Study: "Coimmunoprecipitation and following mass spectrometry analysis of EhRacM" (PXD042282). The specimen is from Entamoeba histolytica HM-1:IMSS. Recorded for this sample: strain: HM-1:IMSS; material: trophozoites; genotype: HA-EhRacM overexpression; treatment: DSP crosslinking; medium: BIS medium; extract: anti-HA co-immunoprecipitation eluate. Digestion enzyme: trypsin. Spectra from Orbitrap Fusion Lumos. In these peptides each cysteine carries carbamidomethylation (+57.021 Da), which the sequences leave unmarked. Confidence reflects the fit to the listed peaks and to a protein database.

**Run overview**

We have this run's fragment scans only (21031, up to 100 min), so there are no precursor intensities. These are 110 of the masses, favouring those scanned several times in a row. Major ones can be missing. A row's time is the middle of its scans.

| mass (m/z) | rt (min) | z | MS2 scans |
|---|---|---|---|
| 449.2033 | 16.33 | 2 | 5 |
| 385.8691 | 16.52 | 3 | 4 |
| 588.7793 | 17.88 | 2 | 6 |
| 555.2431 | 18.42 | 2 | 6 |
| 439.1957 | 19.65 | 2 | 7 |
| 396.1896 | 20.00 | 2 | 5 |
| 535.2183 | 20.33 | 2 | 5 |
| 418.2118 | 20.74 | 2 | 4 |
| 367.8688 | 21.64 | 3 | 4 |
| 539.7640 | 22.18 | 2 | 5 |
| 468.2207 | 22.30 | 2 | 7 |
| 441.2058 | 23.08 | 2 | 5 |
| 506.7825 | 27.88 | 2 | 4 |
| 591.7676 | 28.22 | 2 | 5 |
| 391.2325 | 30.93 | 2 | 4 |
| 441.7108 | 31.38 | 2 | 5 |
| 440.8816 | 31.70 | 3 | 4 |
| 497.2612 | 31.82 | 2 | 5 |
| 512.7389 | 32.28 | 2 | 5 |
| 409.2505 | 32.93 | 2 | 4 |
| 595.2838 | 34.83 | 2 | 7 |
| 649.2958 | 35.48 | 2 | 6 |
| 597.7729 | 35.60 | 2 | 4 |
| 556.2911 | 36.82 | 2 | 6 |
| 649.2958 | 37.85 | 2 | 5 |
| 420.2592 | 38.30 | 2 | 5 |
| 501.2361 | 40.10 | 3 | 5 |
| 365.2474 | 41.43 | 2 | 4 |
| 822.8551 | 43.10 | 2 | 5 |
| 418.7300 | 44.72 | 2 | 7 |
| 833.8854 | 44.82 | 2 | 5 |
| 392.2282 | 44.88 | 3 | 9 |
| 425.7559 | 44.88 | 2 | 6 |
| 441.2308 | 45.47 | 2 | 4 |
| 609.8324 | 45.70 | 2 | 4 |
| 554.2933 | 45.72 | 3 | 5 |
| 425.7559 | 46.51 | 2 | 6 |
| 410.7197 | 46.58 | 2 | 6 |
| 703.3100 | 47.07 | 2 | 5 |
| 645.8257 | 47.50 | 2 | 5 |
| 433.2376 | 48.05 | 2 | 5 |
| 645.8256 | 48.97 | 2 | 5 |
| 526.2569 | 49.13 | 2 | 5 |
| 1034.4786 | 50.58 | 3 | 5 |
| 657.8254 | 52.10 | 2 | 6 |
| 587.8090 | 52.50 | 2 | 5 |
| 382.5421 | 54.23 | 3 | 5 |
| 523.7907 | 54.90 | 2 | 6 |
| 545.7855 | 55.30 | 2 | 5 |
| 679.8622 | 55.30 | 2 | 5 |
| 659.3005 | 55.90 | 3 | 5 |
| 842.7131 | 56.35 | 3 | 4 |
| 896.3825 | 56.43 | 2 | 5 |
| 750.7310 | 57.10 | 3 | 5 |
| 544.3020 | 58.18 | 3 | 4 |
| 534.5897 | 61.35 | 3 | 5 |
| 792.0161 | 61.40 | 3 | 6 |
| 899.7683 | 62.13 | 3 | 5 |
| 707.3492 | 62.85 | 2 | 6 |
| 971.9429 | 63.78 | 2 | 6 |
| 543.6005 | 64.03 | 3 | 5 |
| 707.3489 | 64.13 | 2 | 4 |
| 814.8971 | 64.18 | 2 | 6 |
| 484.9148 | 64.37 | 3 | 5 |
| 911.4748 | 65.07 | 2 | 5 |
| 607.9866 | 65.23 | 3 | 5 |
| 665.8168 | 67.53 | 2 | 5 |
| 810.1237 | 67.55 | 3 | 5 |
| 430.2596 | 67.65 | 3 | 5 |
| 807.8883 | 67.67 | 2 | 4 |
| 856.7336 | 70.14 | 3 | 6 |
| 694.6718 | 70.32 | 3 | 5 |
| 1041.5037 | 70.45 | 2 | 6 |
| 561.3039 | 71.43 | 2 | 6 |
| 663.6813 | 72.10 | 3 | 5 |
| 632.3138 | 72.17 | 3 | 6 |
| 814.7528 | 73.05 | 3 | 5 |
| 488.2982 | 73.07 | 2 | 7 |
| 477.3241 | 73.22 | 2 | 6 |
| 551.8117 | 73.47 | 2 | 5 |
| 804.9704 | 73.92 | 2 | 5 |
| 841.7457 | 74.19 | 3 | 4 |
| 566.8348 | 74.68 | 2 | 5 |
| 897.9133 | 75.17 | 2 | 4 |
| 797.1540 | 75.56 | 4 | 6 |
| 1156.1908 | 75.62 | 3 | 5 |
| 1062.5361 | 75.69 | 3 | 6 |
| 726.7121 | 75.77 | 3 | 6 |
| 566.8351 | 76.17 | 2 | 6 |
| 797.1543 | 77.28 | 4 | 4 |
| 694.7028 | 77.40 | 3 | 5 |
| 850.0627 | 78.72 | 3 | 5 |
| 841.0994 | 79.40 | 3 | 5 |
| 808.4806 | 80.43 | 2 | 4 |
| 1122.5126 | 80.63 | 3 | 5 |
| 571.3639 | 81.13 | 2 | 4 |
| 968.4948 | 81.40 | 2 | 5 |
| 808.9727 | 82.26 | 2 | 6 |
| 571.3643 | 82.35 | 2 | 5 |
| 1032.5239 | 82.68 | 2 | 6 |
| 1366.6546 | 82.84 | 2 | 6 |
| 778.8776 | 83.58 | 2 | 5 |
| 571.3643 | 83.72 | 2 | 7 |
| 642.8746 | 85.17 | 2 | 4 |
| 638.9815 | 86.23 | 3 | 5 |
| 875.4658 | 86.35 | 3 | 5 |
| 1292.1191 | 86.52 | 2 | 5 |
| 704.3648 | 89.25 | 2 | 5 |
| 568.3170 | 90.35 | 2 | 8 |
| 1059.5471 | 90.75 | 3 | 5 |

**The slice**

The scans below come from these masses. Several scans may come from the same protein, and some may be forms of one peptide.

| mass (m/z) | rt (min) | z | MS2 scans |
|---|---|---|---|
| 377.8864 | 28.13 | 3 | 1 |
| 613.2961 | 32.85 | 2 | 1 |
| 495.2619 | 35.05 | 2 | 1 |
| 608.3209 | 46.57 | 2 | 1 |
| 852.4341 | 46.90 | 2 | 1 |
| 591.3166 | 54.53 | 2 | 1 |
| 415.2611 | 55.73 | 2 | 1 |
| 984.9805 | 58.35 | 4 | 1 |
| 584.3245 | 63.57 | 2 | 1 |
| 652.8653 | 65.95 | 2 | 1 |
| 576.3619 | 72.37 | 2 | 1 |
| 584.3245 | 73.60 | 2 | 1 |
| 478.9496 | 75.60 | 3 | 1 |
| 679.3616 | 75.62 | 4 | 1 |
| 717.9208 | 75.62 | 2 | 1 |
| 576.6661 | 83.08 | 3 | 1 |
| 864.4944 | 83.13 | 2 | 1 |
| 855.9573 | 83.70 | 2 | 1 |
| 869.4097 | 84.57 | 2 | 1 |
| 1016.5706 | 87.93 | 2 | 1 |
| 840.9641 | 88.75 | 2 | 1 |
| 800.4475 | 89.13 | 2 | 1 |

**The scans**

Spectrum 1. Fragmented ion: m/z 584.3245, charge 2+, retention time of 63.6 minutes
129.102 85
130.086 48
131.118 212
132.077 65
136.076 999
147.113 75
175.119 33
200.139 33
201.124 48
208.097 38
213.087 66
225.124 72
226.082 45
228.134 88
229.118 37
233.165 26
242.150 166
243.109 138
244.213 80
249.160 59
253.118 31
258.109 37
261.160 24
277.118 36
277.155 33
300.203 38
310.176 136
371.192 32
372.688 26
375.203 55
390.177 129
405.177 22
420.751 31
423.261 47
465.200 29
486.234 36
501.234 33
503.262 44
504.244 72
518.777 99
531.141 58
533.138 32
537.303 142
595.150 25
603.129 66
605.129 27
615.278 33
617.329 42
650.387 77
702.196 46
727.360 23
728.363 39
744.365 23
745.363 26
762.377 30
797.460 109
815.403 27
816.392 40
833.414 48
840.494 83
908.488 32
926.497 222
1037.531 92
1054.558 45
Likeliest peptide: IQEFINIYK (99%)
Fragment assignments: 147.113 = y1 +K; 310.176 = y2 +Y; 423.261 = y3 +I; 537.303 = y4 +N; 650.387 = y5 +I; 797.460 = y6 +F; 926.497 = y7 +E; 1054.558 = y8 +Q; 242.150 = b2 +IQ; 371.192 = b3 +E; 129.102 = y1-H2O; 130.086 = y1-NH3; 908.488 = y7-H2O; 1037.531 = y8-NH3; 518.777 = y8-H2O 2+; 225.124 = b2-NH3; 501.234 = b4-NH3; 728.363 = b6-NH3; 200.139 = internal IN-CO; 228.134 = internal IN; 233.165 = internal FI-CO; 249.160 = internal IY-CO; 258.109 = internal QE; 261.160 = internal FI; 277.118 = internal EF; 277.155 = internal IY; 375.203 = internal FIN; 405.177 = internal QEF; 504.244 = internal EFIN; 136.076 = Y immonium

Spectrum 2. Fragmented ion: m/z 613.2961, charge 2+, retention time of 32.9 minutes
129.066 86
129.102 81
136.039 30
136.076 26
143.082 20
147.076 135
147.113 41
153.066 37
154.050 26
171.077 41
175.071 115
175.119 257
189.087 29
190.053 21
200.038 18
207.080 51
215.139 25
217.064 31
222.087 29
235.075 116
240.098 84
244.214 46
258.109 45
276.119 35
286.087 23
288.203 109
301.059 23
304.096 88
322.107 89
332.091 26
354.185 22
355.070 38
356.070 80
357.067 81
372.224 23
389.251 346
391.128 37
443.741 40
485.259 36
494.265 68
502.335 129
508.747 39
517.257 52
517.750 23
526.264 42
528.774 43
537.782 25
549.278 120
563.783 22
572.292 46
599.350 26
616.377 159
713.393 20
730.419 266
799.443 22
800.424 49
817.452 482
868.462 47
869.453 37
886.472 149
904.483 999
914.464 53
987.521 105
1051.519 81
Likeliest peptide: SSM(+15.99)SSNNLTIR (99%)
Fragment assignments: 175.119 = y1 +R; 288.203 = y2 +I; 389.251 = y3 +T; 502.335 = y4 +L; 616.377 = y5 +N; 730.419 = y6 +N; 817.452 = y7 +S; 904.483 = y8 +S; 1051.519 = y9 +M(+15.99); 526.264 = y9 2+; 175.071 = b2 +SS; 322.107 = b3 +M(+15.99); 372.224 = y3-NH3; 599.350 = y5-NH3; 713.393 = y6-NH3; 799.443 = y7-H2O; 800.424 = y7-NH3; 886.472 = y8-H2O; 443.741 = y8-H2O 2+; 987.521 = y9-CH4SO; 494.265 = y9-CH4SO 2+; 517.257 = y9-H2O 2+; 517.750 = y9-NH3 2+; 258.109 = b3-CH4SO; 304.096 = b3-H2O; 391.128 = b4-H2O; 147.076 = a2; 207.080 = internal SM(+15.99)-CO; 215.139 = internal LT; 217.064 = internal SM(+15.99)-H2O; 235.075 = internal SM(+15.99)

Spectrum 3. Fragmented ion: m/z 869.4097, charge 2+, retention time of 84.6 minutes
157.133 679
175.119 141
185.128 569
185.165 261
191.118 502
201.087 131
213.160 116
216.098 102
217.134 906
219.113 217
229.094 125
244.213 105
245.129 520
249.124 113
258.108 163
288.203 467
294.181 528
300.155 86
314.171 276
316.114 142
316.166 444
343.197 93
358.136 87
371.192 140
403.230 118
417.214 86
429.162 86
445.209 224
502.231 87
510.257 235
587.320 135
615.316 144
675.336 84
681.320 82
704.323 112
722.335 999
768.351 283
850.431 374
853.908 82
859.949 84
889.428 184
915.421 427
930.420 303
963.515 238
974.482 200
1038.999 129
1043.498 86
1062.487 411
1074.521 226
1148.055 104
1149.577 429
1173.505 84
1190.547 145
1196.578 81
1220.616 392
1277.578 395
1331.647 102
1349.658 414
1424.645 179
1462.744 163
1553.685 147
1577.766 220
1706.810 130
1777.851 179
Likeliest peptide: AIEFSQFFSYDDLR (99%)
Fragment assignments: 175.119 = y1 +R; 288.203 = y2 +L; 403.230 = y3 +D; 681.320 = y5 +YD; 768.351 = y6 +S; 915.421 = y7 +F; 1062.487 = y8 +F; 1190.547 = y9 +Q; 1277.578 = y10 +S; 1424.645 = y11 +F; 1553.685 = y12 +E; 185.128 = b2 +AI; 314.171 = b3 +E; 157.133 = a2

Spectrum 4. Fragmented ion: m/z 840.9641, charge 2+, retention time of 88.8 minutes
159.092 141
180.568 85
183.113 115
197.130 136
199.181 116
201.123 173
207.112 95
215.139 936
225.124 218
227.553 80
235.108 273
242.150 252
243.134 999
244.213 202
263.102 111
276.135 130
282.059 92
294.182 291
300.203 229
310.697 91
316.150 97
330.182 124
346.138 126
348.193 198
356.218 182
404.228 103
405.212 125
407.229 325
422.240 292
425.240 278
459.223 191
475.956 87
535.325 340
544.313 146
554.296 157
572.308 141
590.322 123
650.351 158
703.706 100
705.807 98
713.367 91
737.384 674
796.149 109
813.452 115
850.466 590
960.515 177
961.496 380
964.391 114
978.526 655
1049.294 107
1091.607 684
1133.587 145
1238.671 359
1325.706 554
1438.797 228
Likeliest peptide: ELLSFLQLSDIQFK (99%)
Fragment assignments: 294.182 = y2 +FK; 422.240 = y3 +Q; 535.325 = y4 +I; 650.351 = y5 +D; 737.384 = y6 +S; 850.466 = y7 +L; 978.526 = y8 +Q; 1091.607 = y9 +L; 1238.671 = y10 +F; 1325.706 = y11 +S; 1438.797 = y12 +L; 243.134 = b2 +EL; 356.218 = b3 +L; 590.322 = b5 +SF; 404.228 = y3-H2O; 405.212 = y3-NH3; 960.515 = y8-H2O; 961.496 = y8-NH3; 225.124 = b2-H2O; 425.240 = b4-H2O; 572.308 = b5-H2O; 813.452 = b7-H2O; 215.139 = a2; 183.113 = internal LS-H2O; 201.123 = internal LS; 207.112 = internal SF-CO; 235.108 = internal SF; 242.150 = internal LQ; 276.135 = internal QF; 316.150 = internal LSD; 330.182 = internal LSF-H2O; 348.193 = internal LSF

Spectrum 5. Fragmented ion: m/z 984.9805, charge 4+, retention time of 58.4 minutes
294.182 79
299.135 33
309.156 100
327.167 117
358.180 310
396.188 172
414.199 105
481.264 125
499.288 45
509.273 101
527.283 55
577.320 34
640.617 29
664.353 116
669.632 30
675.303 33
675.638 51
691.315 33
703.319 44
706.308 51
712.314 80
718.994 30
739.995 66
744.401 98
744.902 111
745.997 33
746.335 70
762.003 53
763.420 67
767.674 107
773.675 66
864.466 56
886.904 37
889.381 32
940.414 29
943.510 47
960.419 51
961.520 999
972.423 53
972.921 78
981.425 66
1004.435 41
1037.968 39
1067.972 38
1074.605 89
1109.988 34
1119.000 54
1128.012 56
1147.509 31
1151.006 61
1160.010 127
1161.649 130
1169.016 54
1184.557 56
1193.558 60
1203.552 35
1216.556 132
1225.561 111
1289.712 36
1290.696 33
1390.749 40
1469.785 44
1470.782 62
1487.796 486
Likeliest peptide: M(+15.99)PIPENLHQETHSNQM(+15.99)SQTTIPTQSLPTVSTESLK (99%)
Fragment assignments: 577.320 = y5; 664.353 = y6 +S; 763.420 = y7 +V; 864.466 = y8 +T; 961.520 = y9 +P; 481.264 = y9 2+; 1074.605 = y10 +L; 1390.749 = y13 +TQS; 1487.796 = y14 +P; 744.401 = y14 2+; 358.180 = b3 +M(+15.99)PI; 886.904 = b15 2+; 960.419 = b16 2+ +M(+15.99); 640.617 = b16 3+; 669.632 = b17 3+ +S; 1067.972 = b18 2+ +Q; 712.314 = b18 3+; 745.997 = b19 3+ +T; 1169.016 = b20 2+ +T; 1225.561 = b21 2+ +I; 943.510 = y9-H2O; 1469.785 = y14-H2O; 1470.782 = y14-NH3; 294.182 = b3-CH4SO; 1109.988 = b19-NH3 2+; 1160.010 = b20-H2O 2+; 1216.556 = b21-H2O 2+; 309.156 = internal PTQ-H2O; 327.167 = internal PTQ; 414.199 = internal PTQS; 527.283 = internal PTQSL; 744.902 = y14 2+ M+1; 746.335 = b19 3+ M+1

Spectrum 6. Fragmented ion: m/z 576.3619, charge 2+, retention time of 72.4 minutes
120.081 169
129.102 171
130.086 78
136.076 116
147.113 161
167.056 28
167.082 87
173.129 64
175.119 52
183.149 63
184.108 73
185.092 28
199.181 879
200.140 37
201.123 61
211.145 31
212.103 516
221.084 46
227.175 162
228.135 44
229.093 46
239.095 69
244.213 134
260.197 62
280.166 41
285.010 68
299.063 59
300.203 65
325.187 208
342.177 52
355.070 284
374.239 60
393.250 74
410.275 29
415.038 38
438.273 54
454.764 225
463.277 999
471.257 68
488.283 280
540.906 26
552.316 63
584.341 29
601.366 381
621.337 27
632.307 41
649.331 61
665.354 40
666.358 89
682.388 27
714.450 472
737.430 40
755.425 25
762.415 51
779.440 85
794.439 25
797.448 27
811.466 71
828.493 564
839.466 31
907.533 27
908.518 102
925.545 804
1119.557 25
Likeliest peptide: LIPNLLNNLK (99%)
Fragment assignments: 147.113 = y1 +K; 260.197 = y2 +L; 374.239 = y3 +N; 488.283 = y4 +N; 601.366 = y5 +L; 714.450 = y6 +L; 828.493 = y7 +N; 925.545 = y8 +P; 463.277 = y8 2+; 227.175 = b2 +LI; 438.273 = b4 +PN; 129.102 = y1-H2O; 130.086 = y1-NH3; 471.257 = y4-NH3; 584.341 = y5-NH3; 811.466 = y7-NH3; 908.518 = y8-NH3; 454.764 = y8-NH3 2+; 199.181 = a2; 410.275 = a4; 183.149 = internal IP-CO; 184.108 = internal PN-CO; 200.140 = internal NL-CO; 211.145 = internal IP; 212.103 = internal PN; 228.135 = internal NL; 229.093 = internal NN; 325.187 = internal IPN; 342.177 = internal LNN; 552.316 = internal PNLLN; 666.358 = internal PNLLNN

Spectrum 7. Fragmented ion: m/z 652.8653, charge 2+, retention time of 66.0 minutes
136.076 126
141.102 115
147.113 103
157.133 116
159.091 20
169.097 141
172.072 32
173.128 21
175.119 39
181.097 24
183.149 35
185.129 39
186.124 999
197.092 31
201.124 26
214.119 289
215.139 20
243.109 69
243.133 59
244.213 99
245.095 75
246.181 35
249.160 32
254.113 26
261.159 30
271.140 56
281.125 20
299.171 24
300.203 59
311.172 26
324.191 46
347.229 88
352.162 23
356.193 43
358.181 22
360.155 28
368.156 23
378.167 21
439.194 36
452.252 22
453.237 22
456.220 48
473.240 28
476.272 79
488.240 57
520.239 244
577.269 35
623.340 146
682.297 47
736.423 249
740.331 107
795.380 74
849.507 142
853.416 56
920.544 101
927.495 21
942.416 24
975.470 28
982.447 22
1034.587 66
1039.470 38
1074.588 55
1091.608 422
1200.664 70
Likeliest peptide: NVGNAILFETVK (99%)
Fragment assignments: 147.113 = y1 +K; 246.181 = y2 +V; 347.229 = y3 +T; 476.272 = y4 +E; 623.340 = y5 +F; 736.423 = y6 +L; 849.507 = y7 +I; 920.544 = y8 +A; 1034.587 = y9 +N; 1091.608 = y10 +G; 214.119 = b2 +NV; 271.140 = b3 +G; 456.220 = b5 +NA; 1074.588 = y10-NH3; 197.092 = b2-NH3; 254.113 = b3-NH3; 368.156 = b4-NH3; 439.194 = b5-NH3; 186.124 = a2; 157.133 = internal AI-CO; 172.072 = internal GN; 173.128 = internal TV-CO; 185.129 = internal AI; 201.124 = internal TV; 243.109 = internal GNA; 261.159 = internal LF; 299.171 = internal NAI; 356.193 = internal GNAI; 360.155 = internal FET-H2O; 378.167 = internal FET

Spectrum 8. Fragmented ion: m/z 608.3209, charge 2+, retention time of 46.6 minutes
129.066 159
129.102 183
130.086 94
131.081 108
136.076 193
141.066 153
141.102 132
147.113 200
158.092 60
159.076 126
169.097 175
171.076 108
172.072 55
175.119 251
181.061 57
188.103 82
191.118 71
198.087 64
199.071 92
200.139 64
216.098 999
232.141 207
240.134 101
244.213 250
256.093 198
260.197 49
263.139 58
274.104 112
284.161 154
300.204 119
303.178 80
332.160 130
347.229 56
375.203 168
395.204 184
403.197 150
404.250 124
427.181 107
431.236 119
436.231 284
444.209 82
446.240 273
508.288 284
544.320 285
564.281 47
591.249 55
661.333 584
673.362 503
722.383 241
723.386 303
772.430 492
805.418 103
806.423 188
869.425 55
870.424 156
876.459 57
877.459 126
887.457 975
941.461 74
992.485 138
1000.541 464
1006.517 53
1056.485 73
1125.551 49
Likeliest peptide: TNIDVELQQR (99%)
Fragment assignments: 175.119 = y1 +R; 303.178 = y2 +Q; 431.236 = y3 +Q; 544.320 = y4 +L; 673.362 = y5 +E; 772.430 = y6 +V; 887.457 = y7 +D; 1000.541 = y8 +I; 216.098 = b2 +TN; 444.209 = b4 +ID; 158.092 = y1-NH3; 870.424 = y7-NH3; 198.087 = b2-H2O; 199.071 = b2-NH3; 427.181 = b4-NH3; 188.103 = a2
Probable second peptide in the scan: GTDAM(+15.99)DVLYGR, 2+, precursor 607.28. Ions: 159.076 = b2; 232.141 = y2; 274.104 = b3; 395.204 = y3; 508.288 = y4; 722.383 = y6

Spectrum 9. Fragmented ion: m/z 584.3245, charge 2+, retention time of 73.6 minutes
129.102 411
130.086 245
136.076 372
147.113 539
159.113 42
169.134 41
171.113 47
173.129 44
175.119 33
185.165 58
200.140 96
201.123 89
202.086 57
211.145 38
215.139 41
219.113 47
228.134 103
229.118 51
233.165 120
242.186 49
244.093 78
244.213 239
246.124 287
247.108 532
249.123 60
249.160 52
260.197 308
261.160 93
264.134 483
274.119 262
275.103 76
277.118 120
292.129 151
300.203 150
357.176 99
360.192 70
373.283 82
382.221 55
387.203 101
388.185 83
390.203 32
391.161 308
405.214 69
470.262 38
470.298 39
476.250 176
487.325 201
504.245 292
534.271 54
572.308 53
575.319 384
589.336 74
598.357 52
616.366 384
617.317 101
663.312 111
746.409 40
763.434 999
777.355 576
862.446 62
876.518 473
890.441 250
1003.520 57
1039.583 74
Likeliest peptide: QYIFENILK (99%)
Fragment assignments: 147.113 = y1 +K; 260.197 = y2 +L; 373.283 = y3 +I; 487.325 = y4 +N; 616.366 = y5 +E; 763.434 = y6 +F; 382.221 = y6 2+; 876.518 = y7 +I; 1039.583 = y8 +Y; 292.129 = b2 +QY; 405.214 = b3 +I; 129.102 = y1-H2O; 130.086 = y1-NH3; 242.186 = y2-H2O; 470.298 = y4-NH3; 598.357 = y5-H2O; 746.409 = y6-NH3; 274.119 = b2-H2O; 275.103 = b2-NH3; 387.203 = b3-H2O; 388.185 = b3-NH3; 534.271 = b4-H2O; 663.312 = b5-H2O; 777.355 = b6-H2O; 890.441 = b7-H2O; 1003.520 = b8-H2O; 264.134 = a2; 575.319 = precursor-H2O 2+; 200.140 = internal NI-CO; 228.134 = internal NI; 233.165 = internal IF-CO; 244.093 = internal EN; 249.123 = internal FE-CO; 261.160 = internal IF; 277.118 = internal FE; 357.176 = internal ENI; 390.203 = internal IFE; 391.161 = internal FEN; 470.262 = internal ENIL; 504.245 = internal IFEN; 136.076 = Y immonium

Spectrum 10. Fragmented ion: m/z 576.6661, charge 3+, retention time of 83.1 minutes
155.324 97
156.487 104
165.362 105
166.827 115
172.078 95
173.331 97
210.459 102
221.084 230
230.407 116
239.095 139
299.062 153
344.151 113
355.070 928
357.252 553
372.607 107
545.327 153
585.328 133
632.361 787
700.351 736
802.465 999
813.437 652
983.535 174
Likeliest peptide: KDDLLDILGISSTPIK (99%)
Fragment assignments: 357.252 = y3 +PIK; 545.327 = y5 +ST; 632.361 = y6 +S; 802.465 = y8 +GI; 585.328 = b5; 700.351 = b6 +D; 813.437 = b7 +I; 983.535 = b9 +LG

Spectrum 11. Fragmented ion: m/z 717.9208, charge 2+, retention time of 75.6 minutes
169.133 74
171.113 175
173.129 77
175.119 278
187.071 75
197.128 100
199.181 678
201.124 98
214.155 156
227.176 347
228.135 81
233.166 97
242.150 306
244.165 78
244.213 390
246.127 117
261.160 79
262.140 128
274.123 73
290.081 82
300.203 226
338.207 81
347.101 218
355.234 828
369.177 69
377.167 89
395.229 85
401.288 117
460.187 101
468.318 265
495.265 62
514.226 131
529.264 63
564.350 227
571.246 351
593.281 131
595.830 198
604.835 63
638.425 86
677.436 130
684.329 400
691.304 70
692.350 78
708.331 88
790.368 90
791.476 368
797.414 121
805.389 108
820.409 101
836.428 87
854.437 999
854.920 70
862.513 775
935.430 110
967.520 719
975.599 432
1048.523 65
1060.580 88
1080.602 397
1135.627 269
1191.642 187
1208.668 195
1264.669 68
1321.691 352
Likeliest peptide: LIQLLGILGHDDK (99%)
Fragment assignments: 262.140 = y2 +DK; 377.167 = y3 +D; 514.226 = y4 +H; 571.246 = y5 +G; 684.329 = y6 +L; 797.414 = y7 +I; 854.437 = y8 +G; 967.520 = y9 +L; 1080.602 = y10 +L; 1208.668 = y11 +Q; 604.835 = y11 2+; 227.176 = b2 +LI; 355.234 = b3 +Q; 468.318 = b4 +L; 638.425 = b6 +LG; 836.428 = y8-H2O; 1191.642 = y11-NH3; 595.830 = y11-H2O 2+; 338.207 = b3-NH3; 199.181 = a2; 214.155 = internal IQ-CO; 242.150 = internal IQ
Probable second peptide in the scan: IGECLANLYLIR, 2+, precursor 717.89. Ions: 171.113 = b2; 175.119 = y1; 401.288 = y3; 460.187 = b4; 564.350 = y4; 677.436 = y5; 791.476 = y6; 862.513 = y7; 975.599 = y8; 1135.627 = y9; 1264.669 = y10; 1321.691 = y11

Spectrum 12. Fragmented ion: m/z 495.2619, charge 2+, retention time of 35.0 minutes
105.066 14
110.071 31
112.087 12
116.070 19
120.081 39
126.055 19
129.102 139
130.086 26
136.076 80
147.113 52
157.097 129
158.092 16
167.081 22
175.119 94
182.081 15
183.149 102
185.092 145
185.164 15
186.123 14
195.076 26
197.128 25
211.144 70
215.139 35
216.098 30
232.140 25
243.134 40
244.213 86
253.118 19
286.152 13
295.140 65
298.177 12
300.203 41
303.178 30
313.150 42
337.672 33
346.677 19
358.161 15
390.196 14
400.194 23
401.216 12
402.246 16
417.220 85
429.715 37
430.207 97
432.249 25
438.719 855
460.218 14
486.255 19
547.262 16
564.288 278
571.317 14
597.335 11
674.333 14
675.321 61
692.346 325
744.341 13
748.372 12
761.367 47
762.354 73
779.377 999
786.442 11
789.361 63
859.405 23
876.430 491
Likeliest peptide: IPSQFNQR (99%)
Fragment assignments: 175.119 = y1 +R; 303.178 = y2 +Q; 417.220 = y3 +N; 564.288 = y4 +F; 692.346 = y5 +Q; 346.677 = y5 2+; 779.377 = y6 +S; 390.196 = y6 2+; 876.430 = y7 +P; 438.719 = y7 2+; 211.144 = b2 +IP; 298.177 = b3 +S; 158.092 = y1-NH3; 286.152 = y2-NH3; 400.194 = y3-NH3; 547.262 = y4-NH3; 675.321 = y5-NH3; 761.367 = y6-H2O; 762.354 = y6-NH3; 859.405 = y7-NH3; 429.715 = y7-H2O 2+; 430.207 = y7-NH3 2+; 183.149 = a2; 486.255 = precursor-H2O 2+; 157.097 = internal PS-CO; 167.081 = internal PS-H2O; 185.092 = internal PS; 216.098 = internal SQ; 295.140 = internal PSQ-H2O; 313.150 = internal PSQ; 460.218 = internal PSQF; 112.087 = R-NH3 immonium; 120.081 = F immonium

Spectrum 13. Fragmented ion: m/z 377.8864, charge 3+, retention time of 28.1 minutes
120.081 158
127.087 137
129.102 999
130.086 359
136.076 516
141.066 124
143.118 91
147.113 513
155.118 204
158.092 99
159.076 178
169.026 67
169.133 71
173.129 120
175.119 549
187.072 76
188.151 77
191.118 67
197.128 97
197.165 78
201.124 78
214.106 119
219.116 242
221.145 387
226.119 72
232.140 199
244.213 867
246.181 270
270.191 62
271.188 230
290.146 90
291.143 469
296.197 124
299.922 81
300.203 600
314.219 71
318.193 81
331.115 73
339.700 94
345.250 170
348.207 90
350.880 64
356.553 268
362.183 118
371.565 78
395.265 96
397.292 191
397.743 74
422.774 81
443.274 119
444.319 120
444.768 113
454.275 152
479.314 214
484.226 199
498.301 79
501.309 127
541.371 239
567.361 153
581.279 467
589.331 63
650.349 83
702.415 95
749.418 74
Likeliest peptide: M(+15.99)VTDKPVVVK (99%)
Fragment assignments: 147.113 = y1 +K; 246.181 = y2 +V; 345.250 = y3 +V; 173.129 = y3 2+; 444.319 = y4 +V; 541.371 = y5 +P; 271.188 = y5 2+; 443.274 = y8 2+ +TDK; 129.102 = y1-H2O; 130.086 = y1-NH3; 219.116 = a2; 356.553 = precursor-CH4SO 3+

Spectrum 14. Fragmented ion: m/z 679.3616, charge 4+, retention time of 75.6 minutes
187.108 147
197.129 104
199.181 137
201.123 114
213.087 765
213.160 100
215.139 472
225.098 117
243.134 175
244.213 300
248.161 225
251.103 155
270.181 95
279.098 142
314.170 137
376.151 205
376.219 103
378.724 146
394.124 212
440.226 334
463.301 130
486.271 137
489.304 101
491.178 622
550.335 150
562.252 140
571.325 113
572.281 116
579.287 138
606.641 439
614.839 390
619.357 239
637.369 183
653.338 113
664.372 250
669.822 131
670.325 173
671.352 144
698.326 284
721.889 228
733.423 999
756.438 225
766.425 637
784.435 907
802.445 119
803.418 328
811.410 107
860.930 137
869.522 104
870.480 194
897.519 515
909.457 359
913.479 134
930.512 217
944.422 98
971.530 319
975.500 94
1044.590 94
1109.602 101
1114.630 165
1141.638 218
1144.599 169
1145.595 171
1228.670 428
Likeliest peptide: LLVHSSFIPDYDVSGITHPFLQTK (99%)
Fragment assignments: 248.161 = y2 +TK; 376.219 = y3 +Q; 489.304 = y4 +L; 733.423 = y6 +PF; 870.480 = y7 +H; 971.530 = y8 +T; 486.271 = y8 2+; 1141.638 = y10 +GI; 571.325 = y10 2+; 1228.670 = y11 +S; 614.839 = y11 2+; 664.372 = y12 2+ +V; 721.889 = y13 2+ +D; 803.418 = y14 2+ +Y; 860.930 = y15 2+ +D; 909.457 = y16 2+ +P; 606.641 = y16 3+; 463.301 = b4; 550.335 = b5 +S; 637.369 = b6 +S; 784.435 = b7 +F; 897.519 = b8 +I; 1109.602 = b10 +PD; 619.357 = b6-H2O; 766.425 = b7-H2O; 199.181 = a2; 756.438 = a7; 869.522 = a8; 187.108 = internal VS; 197.129 = internal IT-H2O; 213.087 = internal PD; 213.160 = internal LV; 215.139 = internal IT; 225.098 = internal HS; 251.103 = internal DY-CO; 279.098 = internal DY; 376.151 = internal PDY; 394.124 = internal DYD; 491.178 = internal PDYD

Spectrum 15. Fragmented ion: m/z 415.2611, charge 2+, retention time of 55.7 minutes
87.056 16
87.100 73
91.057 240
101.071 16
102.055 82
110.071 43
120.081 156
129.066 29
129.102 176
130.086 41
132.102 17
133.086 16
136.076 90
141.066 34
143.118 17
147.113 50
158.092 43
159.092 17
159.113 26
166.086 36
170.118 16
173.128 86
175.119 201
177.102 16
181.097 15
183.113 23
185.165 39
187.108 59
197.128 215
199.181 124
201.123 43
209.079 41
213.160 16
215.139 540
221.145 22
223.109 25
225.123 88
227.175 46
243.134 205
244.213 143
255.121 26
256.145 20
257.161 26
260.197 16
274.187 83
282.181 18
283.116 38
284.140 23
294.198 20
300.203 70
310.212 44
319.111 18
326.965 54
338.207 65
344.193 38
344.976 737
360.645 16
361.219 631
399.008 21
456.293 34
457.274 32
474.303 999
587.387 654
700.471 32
Likeliest peptide: ELILSVR (99%)
Fragment assignments: 175.119 = y1 +R; 274.187 = y2 +V; 361.219 = y3 +S; 474.303 = y4 +L; 587.387 = y5 +I; 294.198 = y5 2+; 700.471 = y6 +L; 243.134 = b2 +EL; 158.092 = y1-NH3; 257.161 = y2-NH3; 344.193 = y3-NH3; 456.293 = y4-H2O; 457.274 = y4-NH3; 225.123 = b2-H2O; 338.207 = b3-H2O; 102.055 = a1; 215.139 = a2; 159.113 = internal SV-CO; 173.128 = internal LS-CO; 183.113 = internal LS-H2O; 187.108 = internal SV; 199.181 = internal LI-CO; 201.123 = internal LS; 227.175 = internal LI

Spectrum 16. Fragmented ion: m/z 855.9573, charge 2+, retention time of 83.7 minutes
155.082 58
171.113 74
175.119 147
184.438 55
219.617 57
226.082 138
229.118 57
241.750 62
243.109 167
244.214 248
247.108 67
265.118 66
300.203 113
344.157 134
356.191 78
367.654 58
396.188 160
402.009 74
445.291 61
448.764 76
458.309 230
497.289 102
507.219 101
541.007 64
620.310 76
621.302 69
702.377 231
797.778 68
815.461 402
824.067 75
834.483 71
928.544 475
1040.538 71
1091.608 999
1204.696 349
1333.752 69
Likeliest peptide: YTNQLYLIEDLGLR (99%)
Fragment assignments: 175.119 = y1 +R; 458.309 = y4 +LGL; 702.377 = y6 +ED; 815.461 = y7 +I; 928.544 = y8 +L; 1091.608 = y9 +Y; 1204.696 = y10 +L; 265.118 = b2 +YT; 507.219 = b4 +NQ; 620.310 = b5 +L; 247.108 = b2-H2O; 171.113 = internal LG; 229.118 = internal DL; 243.109 = internal NQ; 344.157 = internal TNQ; 356.191 = internal NQL

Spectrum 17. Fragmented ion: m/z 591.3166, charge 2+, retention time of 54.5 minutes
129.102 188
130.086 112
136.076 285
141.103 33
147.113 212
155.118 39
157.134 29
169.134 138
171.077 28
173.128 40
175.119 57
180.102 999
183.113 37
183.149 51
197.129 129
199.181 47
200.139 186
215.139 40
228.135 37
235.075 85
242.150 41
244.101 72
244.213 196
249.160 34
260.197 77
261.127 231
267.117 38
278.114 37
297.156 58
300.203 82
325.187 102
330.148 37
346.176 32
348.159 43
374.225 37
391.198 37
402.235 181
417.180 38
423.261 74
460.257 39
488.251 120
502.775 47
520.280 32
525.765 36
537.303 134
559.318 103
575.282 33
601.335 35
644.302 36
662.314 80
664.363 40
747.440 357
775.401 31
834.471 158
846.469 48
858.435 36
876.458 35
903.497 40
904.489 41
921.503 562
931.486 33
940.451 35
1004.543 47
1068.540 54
Likeliest peptide: LM(+15.99)SSPINYIK (99%)
Fragment assignments: 147.113 = y1 +K; 260.197 = y2 +I; 423.261 = y3 +Y; 537.303 = y4 +N; 747.440 = y6 +PI; 374.225 = y6 2+; 834.471 = y7 +S; 921.503 = y8 +S; 1068.540 = y9 +M(+15.99); 261.127 = b2 +LM(+15.99); 348.159 = b3 +S; 129.102 = y1-H2O; 130.086 = y1-NH3; 520.280 = y4-NH3; 903.497 = y8-H2O; 1004.543 = y9-CH4SO; 525.765 = y9-H2O 2+; 197.129 = b2-CH4SO; 330.148 = b3-H2O; 417.180 = b4-H2O; 858.435 = b8-CH4SO; 559.318 = precursor-CH4SO 2+; 325.187 = internal PIN; 391.198 = internal INY; 488.251 = internal PINY; 601.335 = internal PINYI; 136.076 = Y immonium

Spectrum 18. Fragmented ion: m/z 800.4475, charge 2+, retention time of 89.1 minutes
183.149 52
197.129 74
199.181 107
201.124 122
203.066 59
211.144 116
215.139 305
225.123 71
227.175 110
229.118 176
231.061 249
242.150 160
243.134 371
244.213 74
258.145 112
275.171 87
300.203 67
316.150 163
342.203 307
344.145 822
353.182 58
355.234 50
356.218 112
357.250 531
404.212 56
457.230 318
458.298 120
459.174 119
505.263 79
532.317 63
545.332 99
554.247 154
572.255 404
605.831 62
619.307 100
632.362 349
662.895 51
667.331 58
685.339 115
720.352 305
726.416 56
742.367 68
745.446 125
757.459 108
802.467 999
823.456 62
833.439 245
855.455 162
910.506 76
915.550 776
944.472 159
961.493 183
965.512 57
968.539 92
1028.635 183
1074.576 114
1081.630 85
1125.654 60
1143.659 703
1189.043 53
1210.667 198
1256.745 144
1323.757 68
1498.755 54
Against scan 10, the neutral mass is about 128.10 Da lighter. The peaks in common include that scan's y3, y5, y6 and y8. Shifted by that mass: scan 10's b5 to 457.230 (b4 here), b6 to 572.255 (b5 here), b7 to 685.339 (b6 here).
Likeliest peptide: DDLLDILGISSTPIK (99%)
Fragment assignments: 357.250 = y3 +PIK; 458.298 = y4 +T; 545.332 = y5 +S; 632.362 = y6 +S; 745.446 = y7 +I; 802.467 = y8 +G; 915.550 = y9 +L; 1028.635 = y10 +I; 1143.659 = y11 +D; 1256.745 = y12 +L; 231.061 = b2 +DD; 344.145 = b3 +L; 457.230 = b4 +L; 572.255 = b5 +D; 685.339 = b6 +I; 1125.654 = y11-H2O; 554.247 = b5-H2O; 667.331 = b6-H2O; 203.066 = a2; 316.150 = a3; 183.149 = internal PI-CO; 199.181 = internal LL-CO; 201.124 = internal IS; 211.144 = internal PI; 227.175 = internal LL; 229.118 = internal DL; 258.145 = internal GIS; 342.203 = internal DLL

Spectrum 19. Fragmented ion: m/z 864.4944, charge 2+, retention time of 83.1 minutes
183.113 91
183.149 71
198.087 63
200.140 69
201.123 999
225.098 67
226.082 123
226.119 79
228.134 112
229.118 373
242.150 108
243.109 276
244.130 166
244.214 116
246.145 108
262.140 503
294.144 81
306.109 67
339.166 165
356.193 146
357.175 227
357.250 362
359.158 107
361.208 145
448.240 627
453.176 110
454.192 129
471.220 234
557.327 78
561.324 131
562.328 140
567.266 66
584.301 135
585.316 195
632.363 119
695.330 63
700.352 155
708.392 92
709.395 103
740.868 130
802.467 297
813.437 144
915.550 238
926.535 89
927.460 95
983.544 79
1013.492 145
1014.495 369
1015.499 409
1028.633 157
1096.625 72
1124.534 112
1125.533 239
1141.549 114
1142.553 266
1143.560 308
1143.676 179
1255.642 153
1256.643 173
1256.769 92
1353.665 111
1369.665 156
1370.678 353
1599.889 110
The same neutral mass as scan 10, in a different charge state and at about the same time. Recurring here: that scan's b6, b7, b9, y3, y6 and y8.
Likeliest peptide: KDDLLDILGISSTPIK (99%)
Fragment assignments: 357.250 = y3 +PIK; 632.363 = y6 +SST; 802.467 = y8 +GI; 915.550 = y9 +L; 1028.633 = y10 +I; 1143.676 = y11 +D; 1599.889 = y15; 244.130 = b2 +KD; 359.158 = b3 +D; 700.352 = b6 +LLD; 813.437 = b7 +I; 983.544 = b9 +LG; 1096.625 = b10 +I; 226.119 = b2-H2O

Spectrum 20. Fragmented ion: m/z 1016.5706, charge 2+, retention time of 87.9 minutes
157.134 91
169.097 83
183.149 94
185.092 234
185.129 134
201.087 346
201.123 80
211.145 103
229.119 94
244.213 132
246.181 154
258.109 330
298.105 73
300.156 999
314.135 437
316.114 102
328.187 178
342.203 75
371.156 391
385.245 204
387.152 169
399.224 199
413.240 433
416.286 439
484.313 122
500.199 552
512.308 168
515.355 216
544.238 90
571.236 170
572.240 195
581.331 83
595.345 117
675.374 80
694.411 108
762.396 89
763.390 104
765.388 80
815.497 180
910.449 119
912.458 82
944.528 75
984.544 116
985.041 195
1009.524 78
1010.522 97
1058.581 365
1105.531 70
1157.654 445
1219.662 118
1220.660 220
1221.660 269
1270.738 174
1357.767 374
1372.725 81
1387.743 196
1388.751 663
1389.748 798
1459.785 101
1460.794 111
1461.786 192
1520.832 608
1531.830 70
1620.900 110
Likeliest peptide: ALDLVYSLVNESNVVGLVK (99%)
Fragment assignments: 246.181 = y2 +VK; 416.286 = y4 +GL; 515.355 = y5 +V; 815.497 = y8 +SNV; 1058.581 = y10 +NE; 1157.654 = y11 +V; 1270.738 = y12 +L; 1357.767 = y13 +S; 1520.832 = y14 +Y; 185.129 = b2 +AL; 300.156 = b3 +D; 413.240 = b4 +L; 512.308 = b5 +V; 675.374 = b6 +Y; 157.134 = a2; 385.245 = a4; 484.313 = a5; 328.187 = internal DLV; 342.203 = internal LDL

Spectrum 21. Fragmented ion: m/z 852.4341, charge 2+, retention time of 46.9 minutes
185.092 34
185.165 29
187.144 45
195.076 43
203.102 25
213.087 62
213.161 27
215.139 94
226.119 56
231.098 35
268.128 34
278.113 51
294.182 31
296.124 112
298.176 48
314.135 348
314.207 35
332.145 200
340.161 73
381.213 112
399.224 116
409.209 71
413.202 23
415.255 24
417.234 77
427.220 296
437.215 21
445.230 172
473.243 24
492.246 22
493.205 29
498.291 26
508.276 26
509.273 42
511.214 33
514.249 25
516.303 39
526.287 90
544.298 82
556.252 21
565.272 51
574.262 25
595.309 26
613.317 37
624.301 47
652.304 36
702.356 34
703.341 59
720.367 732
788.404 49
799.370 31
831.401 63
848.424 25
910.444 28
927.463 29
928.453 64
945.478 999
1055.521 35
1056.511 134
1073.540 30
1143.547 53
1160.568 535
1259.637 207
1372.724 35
Likeliest peptide: ETTLVSQPQPNQSFK (99%)
Fragment assignments: 294.182 = y2 +FK; 381.213 = y3 +S; 509.273 = y4 +Q; 720.367 = y6 +PN; 848.424 = y7 +Q; 945.478 = y8 +P; 473.243 = y8 2+; 1073.540 = y9 +Q; 1160.568 = y10 +S; 1259.637 = y11 +V; 1372.724 = y12 +L; 231.098 = b2 +ET; 332.145 = b3 +T; 445.230 = b4 +L; 544.298 = b5 +V; 492.246 = y4-NH3; 702.356 = y6-H2O; 703.341 = y6-NH3; 831.401 = y7-NH3; 927.463 = y8-H2O; 928.453 = y8-NH3; 1055.521 = y9-H2O; 1056.511 = y9-NH3; 1143.547 = y10-NH3; 213.087 = b2-H2O; 314.135 = b3-H2O; 427.220 = b4-H2O; 526.287 = b5-H2O; 613.317 = b6-H2O; 203.102 = a2; 417.234 = a4; 516.303 = a5; 185.165 = internal LV-CO; 187.144 = internal TL-CO; 213.161 = internal LV; 215.139 = internal TL; 226.119 = internal QP; 314.207 = internal TLV; 340.161 = internal QPN; 415.255 = internal TTLV; 437.215 = internal PQPN; 565.272 = internal PQPNQ; 574.262 = internal PNQSF; 652.304 = internal PQPNQS

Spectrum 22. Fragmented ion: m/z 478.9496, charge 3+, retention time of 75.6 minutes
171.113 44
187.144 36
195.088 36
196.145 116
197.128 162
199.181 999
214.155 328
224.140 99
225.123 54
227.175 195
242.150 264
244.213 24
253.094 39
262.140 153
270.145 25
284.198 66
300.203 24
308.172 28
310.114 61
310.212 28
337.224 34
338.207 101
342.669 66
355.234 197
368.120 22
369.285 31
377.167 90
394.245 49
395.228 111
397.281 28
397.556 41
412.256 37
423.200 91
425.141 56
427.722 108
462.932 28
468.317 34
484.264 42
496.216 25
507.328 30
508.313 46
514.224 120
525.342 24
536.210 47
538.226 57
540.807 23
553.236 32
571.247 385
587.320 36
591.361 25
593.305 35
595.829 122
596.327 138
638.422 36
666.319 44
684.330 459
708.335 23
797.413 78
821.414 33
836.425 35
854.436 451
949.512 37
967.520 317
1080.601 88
The same neutral mass as scan 11, in a different charge state and at about the same time. The peaks in common include that scan's y3, y4, y5, y6, y7, y8, y9 and y10.
Likeliest peptide: LIQLLGILGHDDK (99%)
Fragment assignments: 262.140 = y2 +DK; 377.167 = y3 +D; 514.224 = y4 +H; 571.247 = y5 +G; 684.330 = y6 +L; 342.669 = y6 2+; 797.413 = y7 +I; 854.436 = y8 +G; 427.722 = y8 2+; 967.520 = y9 +L; 484.264 = y9 2+; 1080.601 = y10 +L; 540.807 = y10 2+; 227.175 = b2 +LI; 355.234 = b3 +Q; 468.317 = b4 +L; 638.422 = b6 +LG; 496.216 = y4-H2O; 553.236 = y5-H2O; 666.319 = y6-H2O; 836.425 = y8-H2O; 949.512 = y9-H2O; 595.829 = y11-H2O 2+; 596.327 = y11-NH3 2+; 337.224 = b3-H2O; 338.207 = b3-NH3; 199.181 = a2; 171.113 = internal LG; 195.088 = internal GH; 214.155 = internal IQ-CO; 242.150 = internal IQ; 253.094 = internal HD; 284.198 = internal LLG; 308.172 = internal LGH; 310.114 = internal GHD; 368.120 = internal HDD; 397.281 = internal LLGI; 412.256 = internal QLLG; 423.200 = internal LGHD; 425.141 = internal GHDD

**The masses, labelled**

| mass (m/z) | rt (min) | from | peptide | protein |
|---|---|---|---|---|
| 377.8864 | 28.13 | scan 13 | M(+15.99)VTDKPVVVK | AP-1 complex subunit gamma (C4LVA7) |
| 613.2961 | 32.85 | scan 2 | SSM(+15.99)SSNNLTIR | AP-1 complex subunit gamma (C4LVA7) |
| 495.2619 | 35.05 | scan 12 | IPSQFNQR | AP-1 complex subunit gamma (C4LVA7) |
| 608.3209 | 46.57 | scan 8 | TNIDVELQQR | AP-1 complex subunit gamma (C4LVA7) |
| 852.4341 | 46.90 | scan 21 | ETTLVSQPQPNQSFK | AP-1 complex subunit gamma (C4LVA7) |
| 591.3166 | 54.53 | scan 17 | LM(+15.99)SSPINYIK | AP-1 complex subunit gamma (C4LVA7) |
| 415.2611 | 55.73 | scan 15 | ELILSVR | AP-1 complex subunit gamma (C4LVA7) |
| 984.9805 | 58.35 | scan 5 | M(+15.99)PIPENLHQETHSNQM(+15.99)SQTTIPTQSLPTVSTESLK | AP-1 complex subunit gamma (C4LVA7) |
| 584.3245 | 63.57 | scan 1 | IQEFINIYK | AP-1 complex subunit gamma (C4LVA7) |
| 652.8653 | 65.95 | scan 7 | NVGNAILFETVK | AP-1 complex subunit gamma (C4LVA7) |
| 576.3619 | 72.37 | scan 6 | LIPNLLNNLK | AP-1 complex subunit gamma (C4LVA7) |
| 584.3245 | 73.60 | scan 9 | QYIFENILK | Uncharacterized protein (C4M8A0) |
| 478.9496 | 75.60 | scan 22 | LIQLLGILGHDDK | AP-1 complex subunit gamma (C4LVA7) |
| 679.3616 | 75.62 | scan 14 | LLVHSSFIPDYDVSGITHPFLQTK | AP-1 complex subunit gamma (C4LVA7) |
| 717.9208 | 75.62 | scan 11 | LIQLLGILGHDDK | AP-1 complex subunit gamma (C4LVA7) |
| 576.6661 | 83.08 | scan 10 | KDDLLDILGISSTPIK | AP-1 complex subunit gamma (C4LVA7) |
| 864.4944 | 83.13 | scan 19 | KDDLLDILGISSTPIK | AP-1 complex subunit gamma (C4LVA7) |
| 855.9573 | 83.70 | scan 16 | YTNQLYLIEDLGLR | Uncharacterized protein (C4M8A0) |
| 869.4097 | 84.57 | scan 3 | AIEFSQFFSYDDLR | AP-1 complex subunit gamma (C4LVA7) |
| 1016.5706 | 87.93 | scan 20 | ALDLVYSLVNESNVVGLVK | AP-1 complex subunit gamma (C4LVA7) |
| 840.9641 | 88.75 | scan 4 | ELLSFLQLSDIQFK | AP-1 complex subunit gamma (C4LVA7) |
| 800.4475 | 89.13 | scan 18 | DDLLDILGISSTPIK | AP-1 complex subunit gamma (C4LVA7) |

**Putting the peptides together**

- Scans 1, 2, 3, 4, 5, 6, 7, 8, 10, 11, 12, 13, 14, 15, 17, 18, 19, 20, 21 and 22: 18 peptides of AP-1 complex subunit gamma (EHI_196890, C4LVA7). These scans cover residues 6-12, 33-43, 142-151, 212-258, 280-291, 362-394, 531-571, 578-627, 633-648 and 806-815 of its 837 residues.
- Scans 9 and 16: 2 peptides of Uncharacterized protein (EHI_019070, C4M8A0). These scans cover residues 340-353 and 395-403 of its 1189 residues.